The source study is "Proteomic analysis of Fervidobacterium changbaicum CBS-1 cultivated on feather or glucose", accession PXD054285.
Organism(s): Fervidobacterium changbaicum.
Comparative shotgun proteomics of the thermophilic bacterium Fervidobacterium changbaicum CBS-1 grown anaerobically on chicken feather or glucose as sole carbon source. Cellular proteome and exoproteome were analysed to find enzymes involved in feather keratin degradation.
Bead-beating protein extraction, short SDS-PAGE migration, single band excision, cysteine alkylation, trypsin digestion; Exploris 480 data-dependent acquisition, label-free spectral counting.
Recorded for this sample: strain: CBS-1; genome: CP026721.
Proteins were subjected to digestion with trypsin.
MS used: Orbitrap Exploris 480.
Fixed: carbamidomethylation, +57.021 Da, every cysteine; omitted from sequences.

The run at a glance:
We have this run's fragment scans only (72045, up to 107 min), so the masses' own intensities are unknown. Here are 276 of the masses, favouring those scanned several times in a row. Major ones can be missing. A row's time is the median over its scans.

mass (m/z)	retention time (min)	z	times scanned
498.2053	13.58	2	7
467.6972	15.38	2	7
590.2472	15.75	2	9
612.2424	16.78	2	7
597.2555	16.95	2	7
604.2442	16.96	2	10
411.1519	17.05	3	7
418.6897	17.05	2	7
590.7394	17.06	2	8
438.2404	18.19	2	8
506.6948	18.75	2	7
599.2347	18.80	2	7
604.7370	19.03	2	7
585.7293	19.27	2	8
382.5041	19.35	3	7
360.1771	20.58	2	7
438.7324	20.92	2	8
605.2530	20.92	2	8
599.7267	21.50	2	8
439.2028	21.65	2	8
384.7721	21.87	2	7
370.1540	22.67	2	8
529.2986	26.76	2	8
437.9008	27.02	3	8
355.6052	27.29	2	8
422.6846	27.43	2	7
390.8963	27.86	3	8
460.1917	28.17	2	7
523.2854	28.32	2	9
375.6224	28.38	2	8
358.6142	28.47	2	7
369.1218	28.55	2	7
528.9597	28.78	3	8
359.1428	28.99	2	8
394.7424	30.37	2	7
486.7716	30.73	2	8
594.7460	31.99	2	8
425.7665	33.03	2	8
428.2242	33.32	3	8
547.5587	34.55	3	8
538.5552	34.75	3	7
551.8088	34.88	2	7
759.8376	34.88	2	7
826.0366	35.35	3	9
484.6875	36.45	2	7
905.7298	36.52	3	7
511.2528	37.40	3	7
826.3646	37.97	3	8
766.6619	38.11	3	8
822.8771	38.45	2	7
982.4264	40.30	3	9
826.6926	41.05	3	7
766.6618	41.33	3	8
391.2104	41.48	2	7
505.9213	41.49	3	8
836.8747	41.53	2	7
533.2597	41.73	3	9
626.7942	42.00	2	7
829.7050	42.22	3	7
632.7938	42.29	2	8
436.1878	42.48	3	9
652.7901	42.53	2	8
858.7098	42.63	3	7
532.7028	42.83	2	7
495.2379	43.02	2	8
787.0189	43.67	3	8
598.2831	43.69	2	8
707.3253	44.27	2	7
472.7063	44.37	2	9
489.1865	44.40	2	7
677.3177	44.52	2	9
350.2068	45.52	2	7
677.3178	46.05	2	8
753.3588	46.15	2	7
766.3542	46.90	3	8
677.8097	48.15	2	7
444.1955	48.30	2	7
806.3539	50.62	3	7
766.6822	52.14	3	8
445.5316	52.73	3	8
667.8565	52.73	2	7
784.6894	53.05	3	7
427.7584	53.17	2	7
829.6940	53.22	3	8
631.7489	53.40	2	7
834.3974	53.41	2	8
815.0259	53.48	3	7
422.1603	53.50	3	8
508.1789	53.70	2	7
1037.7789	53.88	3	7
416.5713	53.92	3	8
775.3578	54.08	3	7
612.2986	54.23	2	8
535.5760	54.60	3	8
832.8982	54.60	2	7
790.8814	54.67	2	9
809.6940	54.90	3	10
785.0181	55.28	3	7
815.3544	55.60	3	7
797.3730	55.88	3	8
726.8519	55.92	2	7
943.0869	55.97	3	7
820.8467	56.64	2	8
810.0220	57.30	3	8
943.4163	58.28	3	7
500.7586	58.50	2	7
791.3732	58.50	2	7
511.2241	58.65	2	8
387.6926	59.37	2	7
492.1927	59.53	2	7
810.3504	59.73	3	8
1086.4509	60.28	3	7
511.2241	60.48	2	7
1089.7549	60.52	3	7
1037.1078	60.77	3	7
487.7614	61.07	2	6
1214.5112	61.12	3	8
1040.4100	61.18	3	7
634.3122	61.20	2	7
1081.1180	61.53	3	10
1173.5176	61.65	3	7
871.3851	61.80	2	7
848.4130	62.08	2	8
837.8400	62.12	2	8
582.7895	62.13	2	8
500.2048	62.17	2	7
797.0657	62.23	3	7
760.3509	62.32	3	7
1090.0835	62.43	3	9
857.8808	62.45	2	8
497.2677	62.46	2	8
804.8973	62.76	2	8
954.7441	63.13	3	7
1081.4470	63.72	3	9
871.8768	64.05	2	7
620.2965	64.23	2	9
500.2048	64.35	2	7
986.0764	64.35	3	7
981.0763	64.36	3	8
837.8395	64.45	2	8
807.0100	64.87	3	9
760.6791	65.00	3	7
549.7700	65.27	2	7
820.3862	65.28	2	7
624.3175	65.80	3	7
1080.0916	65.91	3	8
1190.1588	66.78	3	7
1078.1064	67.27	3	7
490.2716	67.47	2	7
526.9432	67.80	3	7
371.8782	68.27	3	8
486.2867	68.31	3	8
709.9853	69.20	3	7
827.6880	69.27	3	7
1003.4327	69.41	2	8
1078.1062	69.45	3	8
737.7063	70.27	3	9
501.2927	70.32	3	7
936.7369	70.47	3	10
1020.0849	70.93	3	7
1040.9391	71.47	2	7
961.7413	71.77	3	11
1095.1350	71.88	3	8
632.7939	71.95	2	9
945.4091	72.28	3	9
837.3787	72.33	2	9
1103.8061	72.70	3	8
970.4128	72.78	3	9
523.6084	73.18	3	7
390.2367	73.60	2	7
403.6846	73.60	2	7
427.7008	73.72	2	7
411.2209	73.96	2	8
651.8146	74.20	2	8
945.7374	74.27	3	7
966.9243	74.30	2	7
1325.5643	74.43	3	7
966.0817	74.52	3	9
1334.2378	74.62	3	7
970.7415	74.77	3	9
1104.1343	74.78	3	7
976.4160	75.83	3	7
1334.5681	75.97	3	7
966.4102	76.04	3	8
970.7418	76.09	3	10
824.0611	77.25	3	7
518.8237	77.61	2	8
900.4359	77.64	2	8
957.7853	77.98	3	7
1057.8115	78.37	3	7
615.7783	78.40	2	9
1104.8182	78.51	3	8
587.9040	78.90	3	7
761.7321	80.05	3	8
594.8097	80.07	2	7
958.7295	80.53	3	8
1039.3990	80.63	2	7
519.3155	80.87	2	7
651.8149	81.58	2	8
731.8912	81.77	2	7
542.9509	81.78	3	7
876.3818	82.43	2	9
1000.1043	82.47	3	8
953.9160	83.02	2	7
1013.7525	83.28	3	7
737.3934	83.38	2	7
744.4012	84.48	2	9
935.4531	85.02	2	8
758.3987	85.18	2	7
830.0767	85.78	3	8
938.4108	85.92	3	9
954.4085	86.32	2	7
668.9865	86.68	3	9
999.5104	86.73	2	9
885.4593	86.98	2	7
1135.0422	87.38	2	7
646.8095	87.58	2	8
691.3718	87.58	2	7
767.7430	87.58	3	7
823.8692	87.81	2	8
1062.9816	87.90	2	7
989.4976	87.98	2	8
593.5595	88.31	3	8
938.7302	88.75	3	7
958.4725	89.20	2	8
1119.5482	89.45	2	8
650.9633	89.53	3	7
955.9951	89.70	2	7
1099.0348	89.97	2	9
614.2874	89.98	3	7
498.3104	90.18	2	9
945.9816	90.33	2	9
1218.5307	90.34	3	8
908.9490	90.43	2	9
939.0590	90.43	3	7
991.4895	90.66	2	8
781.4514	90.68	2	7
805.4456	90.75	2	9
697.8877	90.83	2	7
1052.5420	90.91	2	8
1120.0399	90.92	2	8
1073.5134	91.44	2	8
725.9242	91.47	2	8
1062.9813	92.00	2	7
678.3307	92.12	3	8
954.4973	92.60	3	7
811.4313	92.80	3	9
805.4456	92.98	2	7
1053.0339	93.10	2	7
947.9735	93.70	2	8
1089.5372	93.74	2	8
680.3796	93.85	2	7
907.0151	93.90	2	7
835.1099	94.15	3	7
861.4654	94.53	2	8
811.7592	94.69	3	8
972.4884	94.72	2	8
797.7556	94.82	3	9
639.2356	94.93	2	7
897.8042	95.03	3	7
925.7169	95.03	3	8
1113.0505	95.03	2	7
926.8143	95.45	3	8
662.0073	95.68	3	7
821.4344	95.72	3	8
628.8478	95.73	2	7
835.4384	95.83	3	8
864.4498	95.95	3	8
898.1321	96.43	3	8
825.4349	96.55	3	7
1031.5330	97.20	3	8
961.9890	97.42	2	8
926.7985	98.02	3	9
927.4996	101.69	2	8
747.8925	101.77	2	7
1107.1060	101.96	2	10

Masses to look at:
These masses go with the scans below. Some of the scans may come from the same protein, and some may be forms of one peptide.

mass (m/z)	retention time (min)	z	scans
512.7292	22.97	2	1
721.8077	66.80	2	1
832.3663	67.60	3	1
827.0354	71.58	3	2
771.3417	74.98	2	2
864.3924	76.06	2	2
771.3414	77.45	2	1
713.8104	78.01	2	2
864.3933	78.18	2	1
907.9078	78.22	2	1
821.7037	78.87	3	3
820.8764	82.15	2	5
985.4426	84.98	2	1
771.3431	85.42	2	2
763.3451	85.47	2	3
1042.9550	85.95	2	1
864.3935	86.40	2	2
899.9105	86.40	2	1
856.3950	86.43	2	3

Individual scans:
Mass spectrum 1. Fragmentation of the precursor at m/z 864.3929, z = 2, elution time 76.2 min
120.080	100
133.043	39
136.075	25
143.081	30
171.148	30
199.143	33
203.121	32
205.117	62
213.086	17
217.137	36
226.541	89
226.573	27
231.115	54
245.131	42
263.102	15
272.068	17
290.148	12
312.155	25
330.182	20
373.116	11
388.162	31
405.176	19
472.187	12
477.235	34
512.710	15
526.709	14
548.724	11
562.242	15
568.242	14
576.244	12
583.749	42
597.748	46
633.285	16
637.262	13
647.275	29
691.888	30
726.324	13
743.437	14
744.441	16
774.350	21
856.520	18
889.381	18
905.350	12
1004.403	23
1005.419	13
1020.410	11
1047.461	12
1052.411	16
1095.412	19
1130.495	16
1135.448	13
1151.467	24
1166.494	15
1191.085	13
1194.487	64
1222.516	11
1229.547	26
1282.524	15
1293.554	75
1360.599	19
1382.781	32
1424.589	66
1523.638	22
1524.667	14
Explained peaks: y2 = 205.117 | b2 = 143.081 | b3 = 290.148 | b4 = 405.176 | b5 = 568.242 | b10 = 1095.412 | b11 = 1194.487 | b11++ = 597.748 | b12 = 1293.554 | b12++ = 647.275 | b13 = 1424.589 | b14 = 1523.638 | b12-CH4SO = 1229.547 | b13-CH4SO = 1360.599 | a11 = 1166.494 | int VVM = 330.182 | F immonium = 120.080 | Y immonium = 136.075
Proposed peptides:
1. AAFDYAM[Oxidation]DHGVVMVVS (99%)
From: Peptidase S8 (CBS1_04240, A0ABX5QRB4)

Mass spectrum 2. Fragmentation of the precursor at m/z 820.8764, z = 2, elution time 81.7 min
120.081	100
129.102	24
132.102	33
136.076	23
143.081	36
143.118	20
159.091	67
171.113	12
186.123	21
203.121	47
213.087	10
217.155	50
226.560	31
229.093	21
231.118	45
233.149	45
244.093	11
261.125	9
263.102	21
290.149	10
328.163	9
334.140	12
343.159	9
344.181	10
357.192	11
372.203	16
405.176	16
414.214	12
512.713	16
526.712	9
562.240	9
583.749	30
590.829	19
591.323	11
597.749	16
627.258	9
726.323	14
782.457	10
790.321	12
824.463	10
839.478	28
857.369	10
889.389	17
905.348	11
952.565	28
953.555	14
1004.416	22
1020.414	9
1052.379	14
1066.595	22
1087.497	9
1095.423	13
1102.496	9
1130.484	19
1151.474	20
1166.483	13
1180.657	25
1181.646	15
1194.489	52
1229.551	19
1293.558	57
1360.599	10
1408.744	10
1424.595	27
Relative to scan 1, this peptide measures about 87.03 Da lighter. Shared peaks include scan 1's b2, b3, b4, b10, b11, b11++, b12 and b13.
Explained peaks: y2 = 217.155 | b2 = 143.081 | b3 = 290.149 | b4 = 405.176 | b10 = 1095.423 | b11 = 1194.489 | b11++ = 597.749 | b12 = 1293.558 | b13 = 1424.595 | b11-CH4SO = 1130.484 | b12-CH4SO = 1229.551 | b13-CH4SO = 1360.599 | int AFD = 334.140 | F immonium = 120.081 | Y immonium = 136.076
Proposed peptides:
1. AAFDYAM[Oxidation]DHGVVMVV (99%)
From: Peptidase S8 (CBS1_04240, A0ABX5QRB4)

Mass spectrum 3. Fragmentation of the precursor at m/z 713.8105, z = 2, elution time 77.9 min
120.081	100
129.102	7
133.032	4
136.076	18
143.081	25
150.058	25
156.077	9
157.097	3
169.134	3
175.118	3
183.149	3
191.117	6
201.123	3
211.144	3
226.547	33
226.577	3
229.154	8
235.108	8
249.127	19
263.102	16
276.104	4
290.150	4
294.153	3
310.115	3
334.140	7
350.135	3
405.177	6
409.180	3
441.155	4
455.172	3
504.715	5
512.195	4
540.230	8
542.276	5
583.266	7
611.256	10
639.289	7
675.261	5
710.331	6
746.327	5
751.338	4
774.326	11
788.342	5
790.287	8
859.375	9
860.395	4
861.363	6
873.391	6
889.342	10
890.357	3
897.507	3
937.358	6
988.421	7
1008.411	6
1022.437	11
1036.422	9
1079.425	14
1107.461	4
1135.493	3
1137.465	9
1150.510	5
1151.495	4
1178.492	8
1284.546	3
Against scan 2, this peptide measures about 214.13 Da lighter. The peaks in common include scan 2's b2, b3 and b4. Shifted by that mass: that scan's b12 to 1079.425 (b10 here).
Explained peaks: y1 = 150.058 | y2 = 249.127 | y5 = 542.276 | y7 = 788.342 | y8 = 859.375 | y9 = 1022.437 | y10 = 1137.465 | y11 = 1284.546 | b2 = 143.081 | b3 = 290.150 | b4 = 405.177 | b10 = 1079.425 | b11 = 1178.492 | int GV-CO = 129.102 | int GV = 157.097 | int YA = 235.108 | int FD = 263.102 | int HGV = 294.153 | int DHG = 310.115 | int AFD = 334.140 | int DYA = 350.135 | int DHGV = 409.180 | int MDHG = 441.155 | int AMDH = 455.172 | F immonium = 120.081 | Y immonium = 136.076
Proposed peptides:
1. AAFDYAMDHGVVM (99%)
From: Peptidase S8 (CBS1_04240, A0ABX5QRB4)

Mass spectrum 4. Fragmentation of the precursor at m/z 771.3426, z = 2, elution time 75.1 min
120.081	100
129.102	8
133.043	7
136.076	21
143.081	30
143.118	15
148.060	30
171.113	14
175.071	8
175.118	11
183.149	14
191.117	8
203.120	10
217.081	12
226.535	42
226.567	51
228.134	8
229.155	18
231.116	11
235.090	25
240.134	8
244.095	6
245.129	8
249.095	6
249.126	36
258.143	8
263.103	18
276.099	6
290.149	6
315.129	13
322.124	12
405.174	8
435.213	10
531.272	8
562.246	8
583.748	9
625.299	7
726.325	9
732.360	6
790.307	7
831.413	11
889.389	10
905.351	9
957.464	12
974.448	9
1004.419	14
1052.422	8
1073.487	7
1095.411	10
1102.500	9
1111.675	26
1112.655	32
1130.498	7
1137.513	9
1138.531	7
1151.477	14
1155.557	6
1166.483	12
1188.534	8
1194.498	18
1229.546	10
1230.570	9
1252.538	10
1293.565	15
Against scan 2, the neutral mass is about 99.07 Da lighter. Recurring here: scan 2's b2, b3, b4, b10, b11 and b12.
Explained peaks: y2 = 249.126 | y9 = 974.448 | y10 = 1137.513 | y11 = 1252.538 | b2 = 143.081 | b3 = 290.149 | b4 = 405.174 | b10 = 1095.411 | b11 = 1194.498 | b12 = 1293.565 | y2-H2O = 231.116 | y11-CH4SO = 1188.534 | b11-CH4SO = 1130.498 | F immonium = 120.081 | Y immonium = 136.076
Proposed peptides:
1. AAFDYAM[Oxidation]DHGVVMV (99%)
From: Peptidase S8 (CBS1_04240, A0ABX5QRB4)

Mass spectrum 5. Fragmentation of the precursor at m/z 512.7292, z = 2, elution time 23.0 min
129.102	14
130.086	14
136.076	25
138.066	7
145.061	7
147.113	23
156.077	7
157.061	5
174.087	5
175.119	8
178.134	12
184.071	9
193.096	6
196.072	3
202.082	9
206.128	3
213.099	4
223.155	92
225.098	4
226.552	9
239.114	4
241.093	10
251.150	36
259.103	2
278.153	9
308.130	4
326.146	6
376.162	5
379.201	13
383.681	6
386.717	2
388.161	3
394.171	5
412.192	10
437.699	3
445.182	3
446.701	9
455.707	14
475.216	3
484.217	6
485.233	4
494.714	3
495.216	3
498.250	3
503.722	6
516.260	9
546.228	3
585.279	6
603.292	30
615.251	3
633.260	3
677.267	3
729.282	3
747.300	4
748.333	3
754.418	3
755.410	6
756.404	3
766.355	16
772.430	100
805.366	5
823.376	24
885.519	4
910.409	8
Explained peaks: y1 = 147.113 | y2 = 278.153 | y3 = 379.201 | y4 = 516.260 | y5 = 603.292 | y6 = 766.355 | y6++ = 383.681 | y7 = 823.376 | y7++ = 412.192 | y8 = 910.409 | y8++ = 455.707 | y9++ = 484.217 | b3 = 202.082 | b4 = 259.103 | b8 = 747.300 | y1-H2O = 129.102 | y1-NH3 = 130.086 | y4-H2O = 498.250 | y5-H2O = 585.279 | y7-H2O = 805.366 | y8-H2O++ = 446.701 | y9-H2O++ = 475.216 | b3-H2O = 184.071 | b4-H2O = 241.093 | a3 = 174.087 | parent-H2O++ = 503.722 | int GS = 145.061 | int SH = 225.098 | int HT = 239.114 | int SHT = 326.146 | int YSH = 388.161 | int GYSH = 445.182 | Y immonium = 136.076
Proposed peptides:
1. GGSGYSHTMK (99%)
From: Peptidase S8 (CBS1_04240, A0ABX5QRB4)

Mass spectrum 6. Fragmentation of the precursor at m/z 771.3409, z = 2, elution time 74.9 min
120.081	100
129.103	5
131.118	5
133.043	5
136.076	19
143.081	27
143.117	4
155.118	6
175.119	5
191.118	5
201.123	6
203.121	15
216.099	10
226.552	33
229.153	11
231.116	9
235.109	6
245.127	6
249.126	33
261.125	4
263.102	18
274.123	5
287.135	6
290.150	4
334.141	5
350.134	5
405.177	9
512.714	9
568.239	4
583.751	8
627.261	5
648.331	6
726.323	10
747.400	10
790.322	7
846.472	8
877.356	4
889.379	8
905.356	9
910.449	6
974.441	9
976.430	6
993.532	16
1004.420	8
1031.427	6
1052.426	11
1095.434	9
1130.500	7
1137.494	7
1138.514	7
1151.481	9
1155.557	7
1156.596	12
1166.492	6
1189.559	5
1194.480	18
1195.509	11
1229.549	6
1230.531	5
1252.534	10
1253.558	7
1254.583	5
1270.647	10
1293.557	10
The same precursor as scan 4 and at about the same time. The peaks in common include that scan's b3, b4, b11, b12, y2, y9, y10 and y11.
Explained peaks: y2 = 249.126 | y9 = 974.441 | y10 = 1137.494 | y11 = 1252.534 | b2 = 143.081 | b3 = 290.150 | b4 = 405.177 | b5 = 568.239 | b11 = 1194.480 | b12 = 1293.557 | y2-H2O = 231.116 | y9-CH4SO = 910.449 | b10-CH4SO = 1031.427 | b12-CH4SO = 1229.549 | a11 = 1166.492 | int AFD = 334.141 | int DYA = 350.134 | F immonium = 120.081 | Y immonium = 136.076
Proposed peptides:
1. AAFDYAM[Oxidation]DHGVVMV (99%)
From: Peptidase S8 (CBS1_04240, A0ABX5QRB4)

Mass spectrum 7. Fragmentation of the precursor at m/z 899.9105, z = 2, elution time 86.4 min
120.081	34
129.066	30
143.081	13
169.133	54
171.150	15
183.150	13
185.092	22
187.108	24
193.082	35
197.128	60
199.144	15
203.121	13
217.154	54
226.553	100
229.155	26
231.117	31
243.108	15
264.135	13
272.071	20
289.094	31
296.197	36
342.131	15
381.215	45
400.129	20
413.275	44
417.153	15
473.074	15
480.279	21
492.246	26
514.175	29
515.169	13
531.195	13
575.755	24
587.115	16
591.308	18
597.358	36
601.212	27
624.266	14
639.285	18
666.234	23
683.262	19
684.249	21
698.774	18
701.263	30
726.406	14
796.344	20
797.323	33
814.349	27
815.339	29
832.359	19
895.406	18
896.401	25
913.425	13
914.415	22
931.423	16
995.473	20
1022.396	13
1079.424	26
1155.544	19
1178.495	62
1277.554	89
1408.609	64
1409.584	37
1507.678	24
Against scan 3, the neutral mass is about 372.20 Da heavier. Shared peaks include that scan's b2, b10 and b11.
Explained peaks: y2 = 193.082 | b2 = 143.081 | b6 = 639.285 | b9 = 1022.396 | b10 = 1079.424 | b11 = 1178.495 | b12 = 1277.554 | b13 = 1408.609 | b14 = 1507.678 | F immonium = 120.081
Proposed peptides:
1. AAFDYAMDHGVVMVVSS (99%)
From: Peptidase S8 (CBS1_04240, A0ABX5QRB4)

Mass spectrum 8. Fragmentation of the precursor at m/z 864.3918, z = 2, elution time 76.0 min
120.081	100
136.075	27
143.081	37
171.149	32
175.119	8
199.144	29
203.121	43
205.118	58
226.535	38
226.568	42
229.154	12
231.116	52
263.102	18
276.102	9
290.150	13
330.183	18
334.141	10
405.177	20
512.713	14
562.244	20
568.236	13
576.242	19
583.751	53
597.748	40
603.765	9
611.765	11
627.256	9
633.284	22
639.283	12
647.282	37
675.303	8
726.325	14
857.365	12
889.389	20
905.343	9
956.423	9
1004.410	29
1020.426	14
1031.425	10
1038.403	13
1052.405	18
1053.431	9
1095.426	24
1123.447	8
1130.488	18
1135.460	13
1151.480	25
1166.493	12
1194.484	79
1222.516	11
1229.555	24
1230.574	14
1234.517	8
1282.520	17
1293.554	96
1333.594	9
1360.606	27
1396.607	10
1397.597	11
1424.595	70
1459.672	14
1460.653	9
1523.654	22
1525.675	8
Same precursor as scan 1 and at about the same time. Recurring here: scan 1's b10, b11, b11++, b12, b12++, b13, b14 and y2.
Explained peaks: y2 = 205.118 | b2 = 143.081 | b3 = 290.150 | b4 = 405.177 | b5 = 568.236 | b6 = 639.283 | b9 = 1038.403 | b10 = 1095.426 | b11 = 1194.484 | b11++ = 597.748 | b12 = 1293.554 | b12++ = 647.282 | b13 = 1424.595 | b14 = 1523.654 | b10-CH4SO = 1031.425 | b11-CH4SO = 1130.488 | b12-CH4SO = 1229.555 | b13-CH4SO = 1360.606 | b14-CH4SO = 1459.672 | a11 = 1166.493 | a13 = 1396.607 | int VV-CO = 171.149 | int VV = 199.144 | int VM-CO = 203.121 | int VM = 231.116 | int FD = 263.102 | int VVM = 330.183 | int AFD = 334.141 | F immonium = 120.081 | Y immonium = 136.075
Proposed peptides:
1. AAFDYAM[Oxidation]DHGVVMVVS (99%)
From: Peptidase S8 (CBS1_04240, A0ABX5QRB4)

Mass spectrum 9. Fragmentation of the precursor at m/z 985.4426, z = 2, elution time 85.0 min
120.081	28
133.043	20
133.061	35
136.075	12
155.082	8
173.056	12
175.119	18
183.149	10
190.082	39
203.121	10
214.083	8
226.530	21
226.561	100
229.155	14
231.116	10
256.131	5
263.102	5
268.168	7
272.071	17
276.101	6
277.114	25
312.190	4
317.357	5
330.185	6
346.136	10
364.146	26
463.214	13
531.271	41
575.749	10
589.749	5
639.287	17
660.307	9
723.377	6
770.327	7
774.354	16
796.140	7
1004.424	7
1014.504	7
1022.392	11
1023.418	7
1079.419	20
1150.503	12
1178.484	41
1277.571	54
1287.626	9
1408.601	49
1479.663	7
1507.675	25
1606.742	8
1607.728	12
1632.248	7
Compared with scan 7, this peptide measures about 171.06 Da heavier. Shared peaks include scan 7's b6, b9, b10, b11, b12, b13 and b14. Moved by the same mass: that scan's y2 to 364.146 (y4 here).
Explained peaks: y1 = 133.061 | y2 = 190.082 | y3 = 277.114 | y4 = 364.146 | y5 = 463.214 | b6 = 639.287 | b7 = 770.327 | b9 = 1022.392 | b10 = 1079.419 | b11 = 1178.484 | b11++ = 589.749 | b12 = 1277.571 | b13 = 1408.601 | b14 = 1507.675 | b15 = 1606.742 | y2-NH3 = 173.056 | y4-H2O = 346.136 | y15-H2O++ = 774.354 | a11 = 1150.503 | int VM-CO = 203.121 | int VM = 231.116 | int FD = 263.102 | int VVM = 330.185 | F immonium = 120.081 | Y immonium = 136.075
Proposed peptides:
1. AAFDYAMDHGVVMVVSSGN (99%)
From: Peptidase S8 (CBS1_04240, A0ABX5QRB4)

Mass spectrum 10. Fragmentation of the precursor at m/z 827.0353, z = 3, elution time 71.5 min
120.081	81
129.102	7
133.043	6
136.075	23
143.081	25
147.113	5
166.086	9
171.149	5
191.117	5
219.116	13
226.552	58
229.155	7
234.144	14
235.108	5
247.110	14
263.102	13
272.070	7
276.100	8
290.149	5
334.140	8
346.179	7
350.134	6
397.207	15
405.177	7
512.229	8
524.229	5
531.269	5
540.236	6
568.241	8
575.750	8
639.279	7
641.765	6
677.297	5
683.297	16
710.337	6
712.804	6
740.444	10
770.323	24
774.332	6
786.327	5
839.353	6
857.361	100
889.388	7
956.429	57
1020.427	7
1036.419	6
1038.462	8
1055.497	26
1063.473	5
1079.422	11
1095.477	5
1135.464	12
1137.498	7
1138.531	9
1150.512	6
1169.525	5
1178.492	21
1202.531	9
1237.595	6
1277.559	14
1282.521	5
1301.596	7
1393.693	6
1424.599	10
Against scan 1, the neutral mass is about 751.31 Da heavier. The peaks in common include scan 1's b2, b3, b4, b5 and b13. Moved by the same mass: scan 1's y2 to 956.429 (y9 here).
Explained peaks: y1 = 147.113 | y2 = 234.144 | y3 = 397.207 | y4 = 512.229 | y6 = 683.297 | y8 = 857.361 | y9 = 956.429 | y10 = 1055.497 | y11 = 1202.531 | y12 = 1301.596 | y20++ = 1095.477 | b2 = 143.081 | b3 = 290.149 | b4 = 405.177 | b5 = 568.241 | b6 = 639.279 | b7 = 770.323 | b10 = 1079.422 | b11 = 1178.492 | b12 = 1277.559 | b13 = 1424.599 | b13++ = 712.804 | y1-H2O = 129.102 | y8-H2O = 839.353 | y10-NH3 = 1038.462 | y11-CH4SO = 1138.531 | y12-CH4SO = 1237.595 | y14-CH4SO = 1393.693 | y20-CH4SO++ = 1063.473 | int VM[Oxidation]-CO = 219.116 | int YA = 235.108 | int VM[Oxidation] = 247.110 | int FD = 263.102 | int AFD = 334.140 | int VVM[Oxidation] = 346.179 | int DYA = 350.134 | F immonium = 120.081 | Y immonium = 136.075
Proposed peptides:
1. AAFDYAMDHGVVM[Oxidation]VVSSGNDYSK (99%)
From: Peptidase S8 (CBS1_04240, A0ABX5QRB4)

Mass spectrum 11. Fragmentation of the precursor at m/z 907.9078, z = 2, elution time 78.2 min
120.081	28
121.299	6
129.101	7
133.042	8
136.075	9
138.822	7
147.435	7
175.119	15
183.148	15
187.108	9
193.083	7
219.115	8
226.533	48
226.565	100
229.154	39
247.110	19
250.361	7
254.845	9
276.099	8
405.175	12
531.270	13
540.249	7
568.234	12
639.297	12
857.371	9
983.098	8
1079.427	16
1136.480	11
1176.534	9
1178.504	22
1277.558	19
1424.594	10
Compared with scan 7, the neutral mass is about 15.99 Da heavier. Recurring here: that scan's b10, b11, b12 and y2. Shifted by that mass: scan 7's b13 to 1424.594.
Explained peaks: y2 = 193.083 | y11 = 1176.534 | b4 = 405.175 | b5 = 568.234 | b10 = 1079.427 | b11 = 1178.504 | b12 = 1277.558 | b12++ = 639.297 | b13 = 1424.594 | F immonium = 120.081 | Y immonium = 136.075
Proposed peptides:
1. AAFDYAMDHGVVM[Oxidation]VVSS (99%)
From: Peptidase S8 (CBS1_04240, A0ABX5QRB4)

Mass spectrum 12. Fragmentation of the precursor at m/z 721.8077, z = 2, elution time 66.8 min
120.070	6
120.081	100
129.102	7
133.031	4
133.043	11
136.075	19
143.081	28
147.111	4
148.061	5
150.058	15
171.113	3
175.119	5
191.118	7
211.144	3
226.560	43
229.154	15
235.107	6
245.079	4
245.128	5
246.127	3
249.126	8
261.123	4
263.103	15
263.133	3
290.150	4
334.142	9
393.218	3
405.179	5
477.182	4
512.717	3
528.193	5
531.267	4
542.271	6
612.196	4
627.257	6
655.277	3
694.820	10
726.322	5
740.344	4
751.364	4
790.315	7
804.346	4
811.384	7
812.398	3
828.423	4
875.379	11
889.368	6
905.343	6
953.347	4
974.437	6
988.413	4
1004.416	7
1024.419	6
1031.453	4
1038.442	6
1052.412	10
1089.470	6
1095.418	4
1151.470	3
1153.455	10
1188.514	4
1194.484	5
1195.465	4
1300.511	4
Relative to scan 3, this peptide measures about 15.99 Da heavier. Recurring here: scan 3's b2, b3, b4, y1, y2 and y5. Moved by the same mass: that scan's b10 to 1095.418, b11 to 1194.484, y7 to 804.346, y8 to 875.379, y9 to 1038.442.
Explained peaks: y1 = 150.058 | y2 = 249.126 | y5 = 542.271 | y7 = 804.346 | y8 = 875.379 | y9 = 1038.442 | y10 = 1153.455 | y11 = 1300.511 | b2 = 143.081 | b3 = 290.150 | b4 = 405.179 | b10 = 1095.418 | b11 = 1194.484 | y9-CH4SO = 974.437 | y10-CH4SO = 1089.470 | int YA = 235.107 | int FD = 263.103 | int AFD = 334.142 | F immonium = 120.081 | Y immonium = 136.075
Proposed peptides:
1. AAFDYAM[Oxidation]DHGVVM (99%)
From: Peptidase S8 (CBS1_04240, A0ABX5QRB4)

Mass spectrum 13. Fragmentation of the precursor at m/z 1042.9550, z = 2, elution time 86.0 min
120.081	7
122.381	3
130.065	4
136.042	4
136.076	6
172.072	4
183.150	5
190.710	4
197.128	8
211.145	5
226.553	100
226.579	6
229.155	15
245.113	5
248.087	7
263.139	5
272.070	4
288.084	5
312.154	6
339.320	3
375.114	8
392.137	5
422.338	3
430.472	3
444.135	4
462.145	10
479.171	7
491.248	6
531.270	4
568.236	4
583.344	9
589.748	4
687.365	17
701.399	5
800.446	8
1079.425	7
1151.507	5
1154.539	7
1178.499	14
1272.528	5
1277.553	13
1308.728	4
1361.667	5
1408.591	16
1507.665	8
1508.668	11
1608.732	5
Compared with scan 9, the neutral mass is about 115.02 Da heavier. The peaks in common include scan 9's b10, b11, b11++, b12, b13 and b14. Moved by the same mass: scan 9's y1 to 248.087 (y2 here), y3 to 392.137 (y4 here), y4 to 479.171 (y5 here).
Explained peaks: y2 = 248.087 | y4 = 392.137 | y5 = 479.171 | b5 = 568.236 | b10 = 1079.425 | b11 = 1178.499 | b11++ = 589.748 | b12 = 1277.553 | b13 = 1408.591 | b14 = 1507.665 | y3-NH3 = 288.084 | y4-NH3 = 375.114 | y5-NH3 = 462.145 | F immonium = 120.081 | Y immonium = 136.076 | b14 iso1 = 1508.668
Proposed peptides:
1. AAFDYAMDHGVVMVVSSGND (90%)
From: Peptidase S8 (CBS1_04240, A0ABX5QRB4)

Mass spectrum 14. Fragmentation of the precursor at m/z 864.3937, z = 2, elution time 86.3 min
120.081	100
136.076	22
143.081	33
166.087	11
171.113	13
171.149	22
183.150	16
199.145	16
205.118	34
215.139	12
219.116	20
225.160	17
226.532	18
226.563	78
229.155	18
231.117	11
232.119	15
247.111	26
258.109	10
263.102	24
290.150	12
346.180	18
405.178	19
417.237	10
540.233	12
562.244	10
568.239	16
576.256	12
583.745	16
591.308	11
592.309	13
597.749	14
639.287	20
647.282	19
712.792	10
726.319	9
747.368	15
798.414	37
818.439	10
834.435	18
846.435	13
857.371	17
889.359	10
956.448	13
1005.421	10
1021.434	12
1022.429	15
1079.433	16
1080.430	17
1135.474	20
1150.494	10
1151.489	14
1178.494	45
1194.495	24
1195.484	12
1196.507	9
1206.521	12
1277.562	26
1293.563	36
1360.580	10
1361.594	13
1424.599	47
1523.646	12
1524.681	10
The same precursor as scan 1, but 10 min later. Shared peaks include scan 1's b4, b5, b11, b11++, b12, b12++, b13 and y2.
Explained peaks: y2 = 205.118 | b2 = 143.081 | b3 = 290.150 | b4 = 405.178 | b5 = 568.239 | b11 = 1194.495 | b11++ = 597.749 | b12 = 1293.563 | b12++ = 647.282 | b13 = 1424.599 | F immonium = 120.081 | Y immonium = 136.076
Proposed peptides:
1. AAFDYAM[Oxidation]DHGVVMVVS (95%)
From: Peptidase S8 (CBS1_04240, A0ABX5QRB4)

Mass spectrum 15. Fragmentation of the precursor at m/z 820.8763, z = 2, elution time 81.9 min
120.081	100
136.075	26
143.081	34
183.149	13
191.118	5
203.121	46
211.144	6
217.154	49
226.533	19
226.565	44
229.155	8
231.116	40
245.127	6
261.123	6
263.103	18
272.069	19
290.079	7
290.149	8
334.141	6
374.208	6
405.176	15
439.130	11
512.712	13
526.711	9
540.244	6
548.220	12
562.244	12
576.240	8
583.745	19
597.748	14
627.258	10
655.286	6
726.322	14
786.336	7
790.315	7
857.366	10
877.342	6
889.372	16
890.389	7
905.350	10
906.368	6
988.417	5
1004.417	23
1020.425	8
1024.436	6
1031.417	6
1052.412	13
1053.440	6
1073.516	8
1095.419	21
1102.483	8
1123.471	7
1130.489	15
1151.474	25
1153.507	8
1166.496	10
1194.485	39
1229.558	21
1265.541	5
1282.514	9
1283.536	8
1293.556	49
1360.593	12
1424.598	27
The same precursor as scan 2 and at about the same time. Shared peaks include that scan's b3, b4, b10, b11, b11++, b12, b13 and y2.
Explained peaks: y2 = 217.154 | y10 = 1073.516 | b2 = 143.081 | b3 = 290.149 | b4 = 405.176 | b10 = 1095.419 | b11 = 1194.485 | b11++ = 597.748 | b12 = 1293.556 | b13 = 1424.598 | b10-CH4SO = 1031.417 | b11-CH4SO = 1130.489 | b12-CH4SO = 1229.558 | b13-CH4SO = 1360.593 | a11 = 1166.496 | int AFD = 334.141 | F immonium = 120.081 | Y immonium = 136.075
Proposed peptides:
1. AAFDYAM[Oxidation]DHGVVMVV (99%)
From: Peptidase S8 (CBS1_04240, A0ABX5QRB4)

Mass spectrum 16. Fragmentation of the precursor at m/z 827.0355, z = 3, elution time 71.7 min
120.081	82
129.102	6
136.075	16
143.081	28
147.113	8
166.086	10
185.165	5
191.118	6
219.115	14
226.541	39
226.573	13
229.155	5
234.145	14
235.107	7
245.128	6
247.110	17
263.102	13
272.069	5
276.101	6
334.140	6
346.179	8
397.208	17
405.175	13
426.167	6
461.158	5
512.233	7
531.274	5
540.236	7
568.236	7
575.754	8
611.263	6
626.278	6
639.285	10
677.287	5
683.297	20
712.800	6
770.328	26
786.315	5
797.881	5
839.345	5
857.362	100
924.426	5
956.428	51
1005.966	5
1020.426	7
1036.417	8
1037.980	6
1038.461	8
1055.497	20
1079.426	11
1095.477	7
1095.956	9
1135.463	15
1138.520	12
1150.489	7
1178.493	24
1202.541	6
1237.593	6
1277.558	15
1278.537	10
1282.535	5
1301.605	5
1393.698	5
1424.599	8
The same precursor as scan 10 and at about the same time. Recurring here: scan 10's y4, y6, y8, y9, y10, y11, y12 and y20++.
Explained peaks: y1 = 147.113 | y2 = 234.145 | y3 = 397.208 | y4 = 512.233 | y5 = 626.278 | y6 = 683.297 | y8 = 857.362 | y9 = 956.428 | y10 = 1055.497 | y11 = 1202.541 | y12 = 1301.605 | y15++ = 797.881 | y20++ = 1095.477 | b2 = 143.081 | b4 = 405.175 | b5 = 568.236 | b6 = 639.285 | b10 = 1079.426 | b11 = 1178.493 | b12 = 1277.558 | b13 = 1424.599 | b13++ = 712.800 | y1-H2O = 129.102 | y8-H2O = 839.345 | y10-NH3 = 1038.461 | y14-CH4SO = 1393.698 | int AF-CO = 191.118 | int AF = 219.115 | int YA = 235.107 | int VM[Oxidation] = 247.110 | int FD = 263.102 | int AFD = 334.140 | int VVM[Oxidation] = 346.179 | int FDY = 426.167 | F immonium = 120.081 | Y immonium = 136.075
Proposed peptides:
1. AAFDYAMDHGVVM[Oxidation]VVSSGNDYSK (99%)
From: Peptidase S8 (CBS1_04240, A0ABX5QRB4)

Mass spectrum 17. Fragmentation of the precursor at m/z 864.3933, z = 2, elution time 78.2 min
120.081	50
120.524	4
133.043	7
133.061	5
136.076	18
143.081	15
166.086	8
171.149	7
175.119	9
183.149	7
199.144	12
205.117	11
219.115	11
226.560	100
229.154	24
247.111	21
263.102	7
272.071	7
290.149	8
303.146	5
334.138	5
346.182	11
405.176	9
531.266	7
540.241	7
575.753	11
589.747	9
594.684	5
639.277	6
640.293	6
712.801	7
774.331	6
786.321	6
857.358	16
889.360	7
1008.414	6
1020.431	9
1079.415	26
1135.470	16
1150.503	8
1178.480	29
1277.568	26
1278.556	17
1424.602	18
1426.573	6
The same precursor as scan 1, but 2 min later. A modification may sit on another residue here, which would move the fragments between the two sites. The peaks in common include that scan's b2, b3, b4, b13 and y2.
Explained peaks: y2 = 205.117 | b2 = 143.081 | b3 = 290.149 | b4 = 405.176 | b6 = 639.277 | b10 = 1079.415 | b11 = 1178.480 | b11++ = 589.747 | b12 = 1277.568 | b13 = 1424.602 | b13++ = 712.801 | a11 = 1150.503 | int AFD = 334.138 | int VVM[Oxidation] = 346.182 | F immonium = 120.081 | Y immonium = 136.076
Proposed peptides:
1. AAFDYAMDHGVVM[Oxidation]VVS (99%)
From: Peptidase S8 (CBS1_04240, A0ABX5QRB4)

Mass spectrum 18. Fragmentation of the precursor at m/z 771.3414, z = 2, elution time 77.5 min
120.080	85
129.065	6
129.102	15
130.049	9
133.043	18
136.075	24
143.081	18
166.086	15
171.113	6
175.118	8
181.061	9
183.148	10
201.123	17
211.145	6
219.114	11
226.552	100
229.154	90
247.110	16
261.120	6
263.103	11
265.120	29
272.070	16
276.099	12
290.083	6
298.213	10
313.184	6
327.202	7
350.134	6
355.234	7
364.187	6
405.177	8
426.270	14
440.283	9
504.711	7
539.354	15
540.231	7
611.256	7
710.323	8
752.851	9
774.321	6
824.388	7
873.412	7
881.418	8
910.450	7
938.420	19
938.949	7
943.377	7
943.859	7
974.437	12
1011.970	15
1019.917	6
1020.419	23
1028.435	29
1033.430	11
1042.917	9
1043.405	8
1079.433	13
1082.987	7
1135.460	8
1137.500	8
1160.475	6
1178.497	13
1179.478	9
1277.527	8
Same precursor as scan 6, but 3 min later. A modification may sit on another residue here, which would move the fragments between the two sites. The peaks in common include scan 6's b2, b4, y9 and y10.
Explained peaks: y2 = 265.120 | y3 = 364.187 | y9 = 974.437 | y10 = 1137.500 | b2 = 143.081 | b4 = 405.177 | b10 = 1079.433 | b11 = 1178.497 | y2-CH4SO = 201.123 | y2-H2O = 247.110 | b11-H2O = 1160.475 | int DYA = 350.134 | F immonium = 120.080 | Y immonium = 136.075
Proposed peptides:
1. AAFDYAMDHGVVM[Oxidation]V (80%)
From: Peptidase S8 (CBS1_04240, A0ABX5QRB4), if the peptide is right

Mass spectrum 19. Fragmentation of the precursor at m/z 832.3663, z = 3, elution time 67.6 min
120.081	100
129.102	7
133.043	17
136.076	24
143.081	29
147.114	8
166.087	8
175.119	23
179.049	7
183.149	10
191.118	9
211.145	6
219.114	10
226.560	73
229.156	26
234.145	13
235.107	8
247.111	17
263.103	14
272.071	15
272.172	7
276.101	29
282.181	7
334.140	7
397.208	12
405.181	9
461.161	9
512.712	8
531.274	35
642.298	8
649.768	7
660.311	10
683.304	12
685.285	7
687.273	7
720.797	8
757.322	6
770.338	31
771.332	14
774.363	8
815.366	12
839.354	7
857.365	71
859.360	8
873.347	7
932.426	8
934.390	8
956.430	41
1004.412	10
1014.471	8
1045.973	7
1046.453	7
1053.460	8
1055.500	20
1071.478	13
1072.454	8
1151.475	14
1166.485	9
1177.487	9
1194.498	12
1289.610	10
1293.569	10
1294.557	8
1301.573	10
Against scan 16, this peptide measures about 15.99 Da heavier. Shared peaks include that scan's b4, y1, y2, y3, y6, y8, y9 and y10. Shifted by that mass, divided by the ion's charge: scan 16's b11 to 1194.498, b12 to 1293.569, b13++ to 720.797.
Explained peaks: y1 = 147.114 | y2 = 234.145 | y3 = 397.208 | y6 = 683.304 | y7 = 770.338 | y8 = 857.365 | y9 = 956.430 | y10 = 1055.500 | y19++ = 1045.973 | b2 = 143.081 | b4 = 405.181 | b11 = 1194.498 | b12 = 1293.569 | b13++ = 720.797 | y1-H2O = 129.102 | y8-H2O = 839.354 | y12-H2O++ = 642.298 | b22-NH3++ = 1166.485 | int AF-CO = 191.118 | int AF = 219.114 | int YA = 235.107 | int VM[Oxidation] = 247.111 | int FD = 263.103 | int AFD = 334.140 | F immonium = 120.081 | Y immonium = 136.076
Proposed peptides:
1. AAFDYAM[Oxidation]DHGVVM[Oxidation]VVSSGNDYSK (99%)
From: Peptidase S8 (CBS1_04240, A0ABX5QRB4)

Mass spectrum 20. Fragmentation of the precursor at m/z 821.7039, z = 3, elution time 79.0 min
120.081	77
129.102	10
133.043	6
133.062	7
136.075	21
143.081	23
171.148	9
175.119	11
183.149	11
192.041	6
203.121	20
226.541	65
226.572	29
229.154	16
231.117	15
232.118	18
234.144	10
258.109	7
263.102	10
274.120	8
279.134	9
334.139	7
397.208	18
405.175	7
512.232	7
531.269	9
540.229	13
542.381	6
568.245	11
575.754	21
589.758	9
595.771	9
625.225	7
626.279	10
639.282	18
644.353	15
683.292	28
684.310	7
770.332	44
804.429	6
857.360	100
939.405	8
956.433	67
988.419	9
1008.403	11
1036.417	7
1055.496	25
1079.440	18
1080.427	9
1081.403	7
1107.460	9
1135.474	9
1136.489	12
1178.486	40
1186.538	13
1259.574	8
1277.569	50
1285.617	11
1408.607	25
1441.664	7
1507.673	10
Relative to scan 10, the neutral mass is about 15.99 Da lighter. Recurring here: scan 10's b12, y2, y3, y4, y6, y8, y9 and y10. Moved by the same mass: scan 10's b13 to 1408.607, y11 to 1186.538, y12 to 1285.617.
Explained peaks: y2 = 234.144 | y3 = 397.208 | y4 = 512.232 | y5 = 626.279 | y6 = 683.292 | y8 = 857.360 | y9 = 956.433 | y10 = 1055.496 | y11 = 1186.538 | y12 = 1285.617 | b2 = 143.081 | b4 = 405.175 | b5 = 568.245 | b6 = 639.282 | b7 = 770.332 | b10 = 1079.440 | b11 = 1178.486 | b11++ = 589.758 | b12 = 1277.569 | b13 = 1408.607 | b14 = 1507.673 | y1-H2O = 129.102 | y9-NH3 = 939.405 | b12-H2O = 1259.574 | int VM-CO = 203.121 | int VM = 231.117 | int FD = 263.102 | int AFD = 334.139 | F immonium = 120.081 | Y immonium = 136.075
Proposed peptides:
1. AAFDYAMDHGVVMVVSSGNDYSK (99%)
From: Peptidase S8 (CBS1_04240, A0ABX5QRB4)

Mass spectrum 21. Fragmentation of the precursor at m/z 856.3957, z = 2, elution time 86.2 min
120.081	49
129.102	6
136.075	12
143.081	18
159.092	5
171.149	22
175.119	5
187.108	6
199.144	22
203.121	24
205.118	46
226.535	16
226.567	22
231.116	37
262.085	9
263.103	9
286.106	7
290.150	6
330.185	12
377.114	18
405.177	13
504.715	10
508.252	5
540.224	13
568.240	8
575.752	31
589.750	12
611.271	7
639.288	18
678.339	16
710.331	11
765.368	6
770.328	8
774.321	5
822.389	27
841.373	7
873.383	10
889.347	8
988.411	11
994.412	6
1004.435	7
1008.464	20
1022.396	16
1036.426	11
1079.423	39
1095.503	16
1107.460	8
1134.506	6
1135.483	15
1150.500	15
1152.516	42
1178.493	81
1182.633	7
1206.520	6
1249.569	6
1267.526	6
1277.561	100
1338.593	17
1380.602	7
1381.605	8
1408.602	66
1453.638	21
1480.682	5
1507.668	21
Relative to scan 8, the neutral mass is about 15.99 Da lighter. Shared peaks include that scan's b2, b3, b4, b5 and y2. Moved by the same mass, divided by the ion's charge: that scan's b9 to 1022.396, b10 to 1079.423, b11 to 1178.493, b11++ to 589.750, b12 to 1277.561.
Explained peaks: y2 = 205.118 | b2 = 143.081 | b3 = 290.150 | b4 = 405.177 | b5 = 568.240 | b9 = 1022.396 | b10 = 1079.423 | b11 = 1178.493 | b11++ = 589.750 | b12 = 1277.561 | b13 = 1408.602 | b14 = 1507.668 | y2-H2O = 187.108 | a9 = 994.412 | a11 = 1150.500 | a12 = 1249.569 | a13 = 1380.602 | int VV-CO = 171.149 | int VV = 199.144 | int VM-CO = 203.121 | int VM = 231.116 | int FD = 263.103 | int VVM = 330.185 | F immonium = 120.081 | Y immonium = 136.075 | a13 iso1 = 1381.605
Proposed peptides:
1. AAFDYAMDHGVVMVVS (99%)
From: Peptidase S8 (CBS1_04240, A0ABX5QRB4)

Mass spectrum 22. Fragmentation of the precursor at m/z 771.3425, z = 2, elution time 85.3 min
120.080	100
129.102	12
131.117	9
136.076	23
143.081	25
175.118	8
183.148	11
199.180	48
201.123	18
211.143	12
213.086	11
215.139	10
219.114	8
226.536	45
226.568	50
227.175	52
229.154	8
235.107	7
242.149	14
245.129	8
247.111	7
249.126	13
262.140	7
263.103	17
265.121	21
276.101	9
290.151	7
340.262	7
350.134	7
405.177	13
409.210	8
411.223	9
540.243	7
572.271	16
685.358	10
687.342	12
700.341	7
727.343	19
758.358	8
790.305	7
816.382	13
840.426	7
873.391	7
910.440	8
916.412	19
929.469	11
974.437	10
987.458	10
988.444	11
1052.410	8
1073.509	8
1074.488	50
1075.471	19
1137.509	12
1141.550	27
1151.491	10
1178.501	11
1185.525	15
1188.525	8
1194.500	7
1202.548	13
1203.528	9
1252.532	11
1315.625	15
The same precursor as scan 4, but 10 min later. A modification may sit on another residue here, which would move the fragments between the two sites. The peaks in common include scan 4's b2, b3, b4, y9, y10 and y11.
Explained peaks: y2 = 265.121 | y9 = 974.437 | y10 = 1137.509 | y11 = 1252.532 | b2 = 143.081 | b3 = 290.151 | b4 = 405.177 | b11 = 1178.501 | y2-CH4SO = 201.123 | y2-H2O = 247.111 | y9-CH4SO = 910.440 | y10-CH4SO = 1073.509 | int DYA = 350.134 | F immonium = 120.080 | Y immonium = 136.076
Proposed peptides:
1. AAFDYAMDHGVVM[Oxidation]V (60%)
2. AAFDYAM[Oxidation]DHGVVMV (15%)
Same sequence; the site is what is uncertain.
From: Peptidase S8 (CBS1_04240, A0ABX5QRB4), if the peptide is right

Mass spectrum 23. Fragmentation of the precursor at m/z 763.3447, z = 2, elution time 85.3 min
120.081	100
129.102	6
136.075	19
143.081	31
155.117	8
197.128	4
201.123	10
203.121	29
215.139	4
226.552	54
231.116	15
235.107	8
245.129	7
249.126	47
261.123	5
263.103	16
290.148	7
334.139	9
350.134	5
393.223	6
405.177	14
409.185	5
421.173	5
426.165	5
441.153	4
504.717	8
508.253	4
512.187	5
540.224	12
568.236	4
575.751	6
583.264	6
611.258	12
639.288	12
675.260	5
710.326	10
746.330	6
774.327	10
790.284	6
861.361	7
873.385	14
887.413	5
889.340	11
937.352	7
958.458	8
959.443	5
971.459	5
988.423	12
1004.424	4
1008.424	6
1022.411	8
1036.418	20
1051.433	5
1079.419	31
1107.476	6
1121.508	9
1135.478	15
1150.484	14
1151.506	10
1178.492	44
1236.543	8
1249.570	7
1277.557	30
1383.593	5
Compared with scan 6, the neutral mass is about 15.99 Da lighter. Recurring here: that scan's b2, b3, b4, b5 and y2. Moved by the same mass: that scan's b11 to 1178.492, b12 to 1277.557, y9 to 958.458, y10 to 1121.508, y11 to 1236.543.
Explained peaks: y2 = 249.126 | y8 = 887.413 | y9 = 958.458 | y10 = 1121.508 | y11 = 1236.543 | y12 = 1383.593 | b2 = 143.081 | b3 = 290.148 | b4 = 405.177 | b5 = 568.236 | b6 = 639.288 | b9 = 1022.411 | b10 = 1079.419 | b10++ = 540.224 | b11 = 1178.492 | b12 = 1277.557 | y2-H2O = 231.116 | a10 = 1051.433 | a12 = 1249.570 | int YA = 235.107 | int FD = 263.103 | int AFD = 334.139 | int DYA = 350.134 | int HGVV = 393.223 | int DHGV = 409.185 | int FDY = 426.165 | int MDHG = 441.153 | F immonium = 120.081 | Y immonium = 136.075
Proposed peptides:
1. AAFDYAMDHGVVMV (99%)
From: Peptidase S8 (CBS1_04240, A0ABX5QRB4)

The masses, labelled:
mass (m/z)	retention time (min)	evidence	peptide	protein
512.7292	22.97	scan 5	GGSGYSHTMK	Peptidase S8 (A0ABX5QRB4)
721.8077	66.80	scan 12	AAFDYAM[Oxidation]DHGVVM	Peptidase S8 (A0ABX5QRB4)
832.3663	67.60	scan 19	AAFDYAM[Oxidation]DHGVVM[Oxidation]VVSSGNDYSK	Peptidase S8 (A0ABX5QRB4)
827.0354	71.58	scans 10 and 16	AAFDYAMDHGVVM[Oxidation]VVSSGNDYSK	Peptidase S8 (A0ABX5QRB4)
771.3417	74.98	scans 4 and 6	AAFDYAM[Oxidation]DHGVVMV	Peptidase S8 (A0ABX5QRB4)
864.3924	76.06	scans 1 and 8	AAFDYAM[Oxidation]DHGVVMVVS	Peptidase S8 (A0ABX5QRB4)
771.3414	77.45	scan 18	AAFDYAMDHGVVM[Oxidation]V (uncertain)	Peptidase S8 (A0ABX5QRB4), if the peptide is right
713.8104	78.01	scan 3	AAFDYAMDHGVVM	Peptidase S8 (A0ABX5QRB4)
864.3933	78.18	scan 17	AAFDYAMDHGVVM[Oxidation]VVS	Peptidase S8 (A0ABX5QRB4)
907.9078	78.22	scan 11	AAFDYAMDHGVVM[Oxidation]VVSS	Peptidase S8 (A0ABX5QRB4)
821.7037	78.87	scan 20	AAFDYAMDHGVVMVVSSGNDYSK	Peptidase S8 (A0ABX5QRB4)
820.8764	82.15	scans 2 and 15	AAFDYAM[Oxidation]DHGVVMVV	Peptidase S8 (A0ABX5QRB4)
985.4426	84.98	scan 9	AAFDYAMDHGVVMVVSSGN	Peptidase S8 (A0ABX5QRB4)
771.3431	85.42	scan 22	AAFDYAMDHGVVM[Oxidation]V (uncertain)	Peptidase S8 (A0ABX5QRB4), if the peptide is right
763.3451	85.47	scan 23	AAFDYAMDHGVVMV	Peptidase S8 (A0ABX5QRB4)
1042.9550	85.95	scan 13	AAFDYAMDHGVVMVVSSGND	Peptidase S8 (A0ABX5QRB4)
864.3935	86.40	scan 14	AAFDYAM[Oxidation]DHGVVMVVS	Peptidase S8 (A0ABX5QRB4)
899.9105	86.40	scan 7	AAFDYAMDHGVVMVVSS	Peptidase S8 (A0ABX5QRB4)
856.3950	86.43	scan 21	AAFDYAMDHGVVMVVS	Peptidase S8 (A0ABX5QRB4)

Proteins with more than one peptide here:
- Scans 1, 2, 3, 4, 5, 6, 7, 8, 9, 10, 11, 12, 13, 14, 15, 16, 17, 19, 20, 21 and 23: 9 peptides of Peptidase S8 (CBS1_04240, A0ABX5QRB4). These scans cover residues 292-324 of its 686 residues. Scans 18 and 22 may belong here too.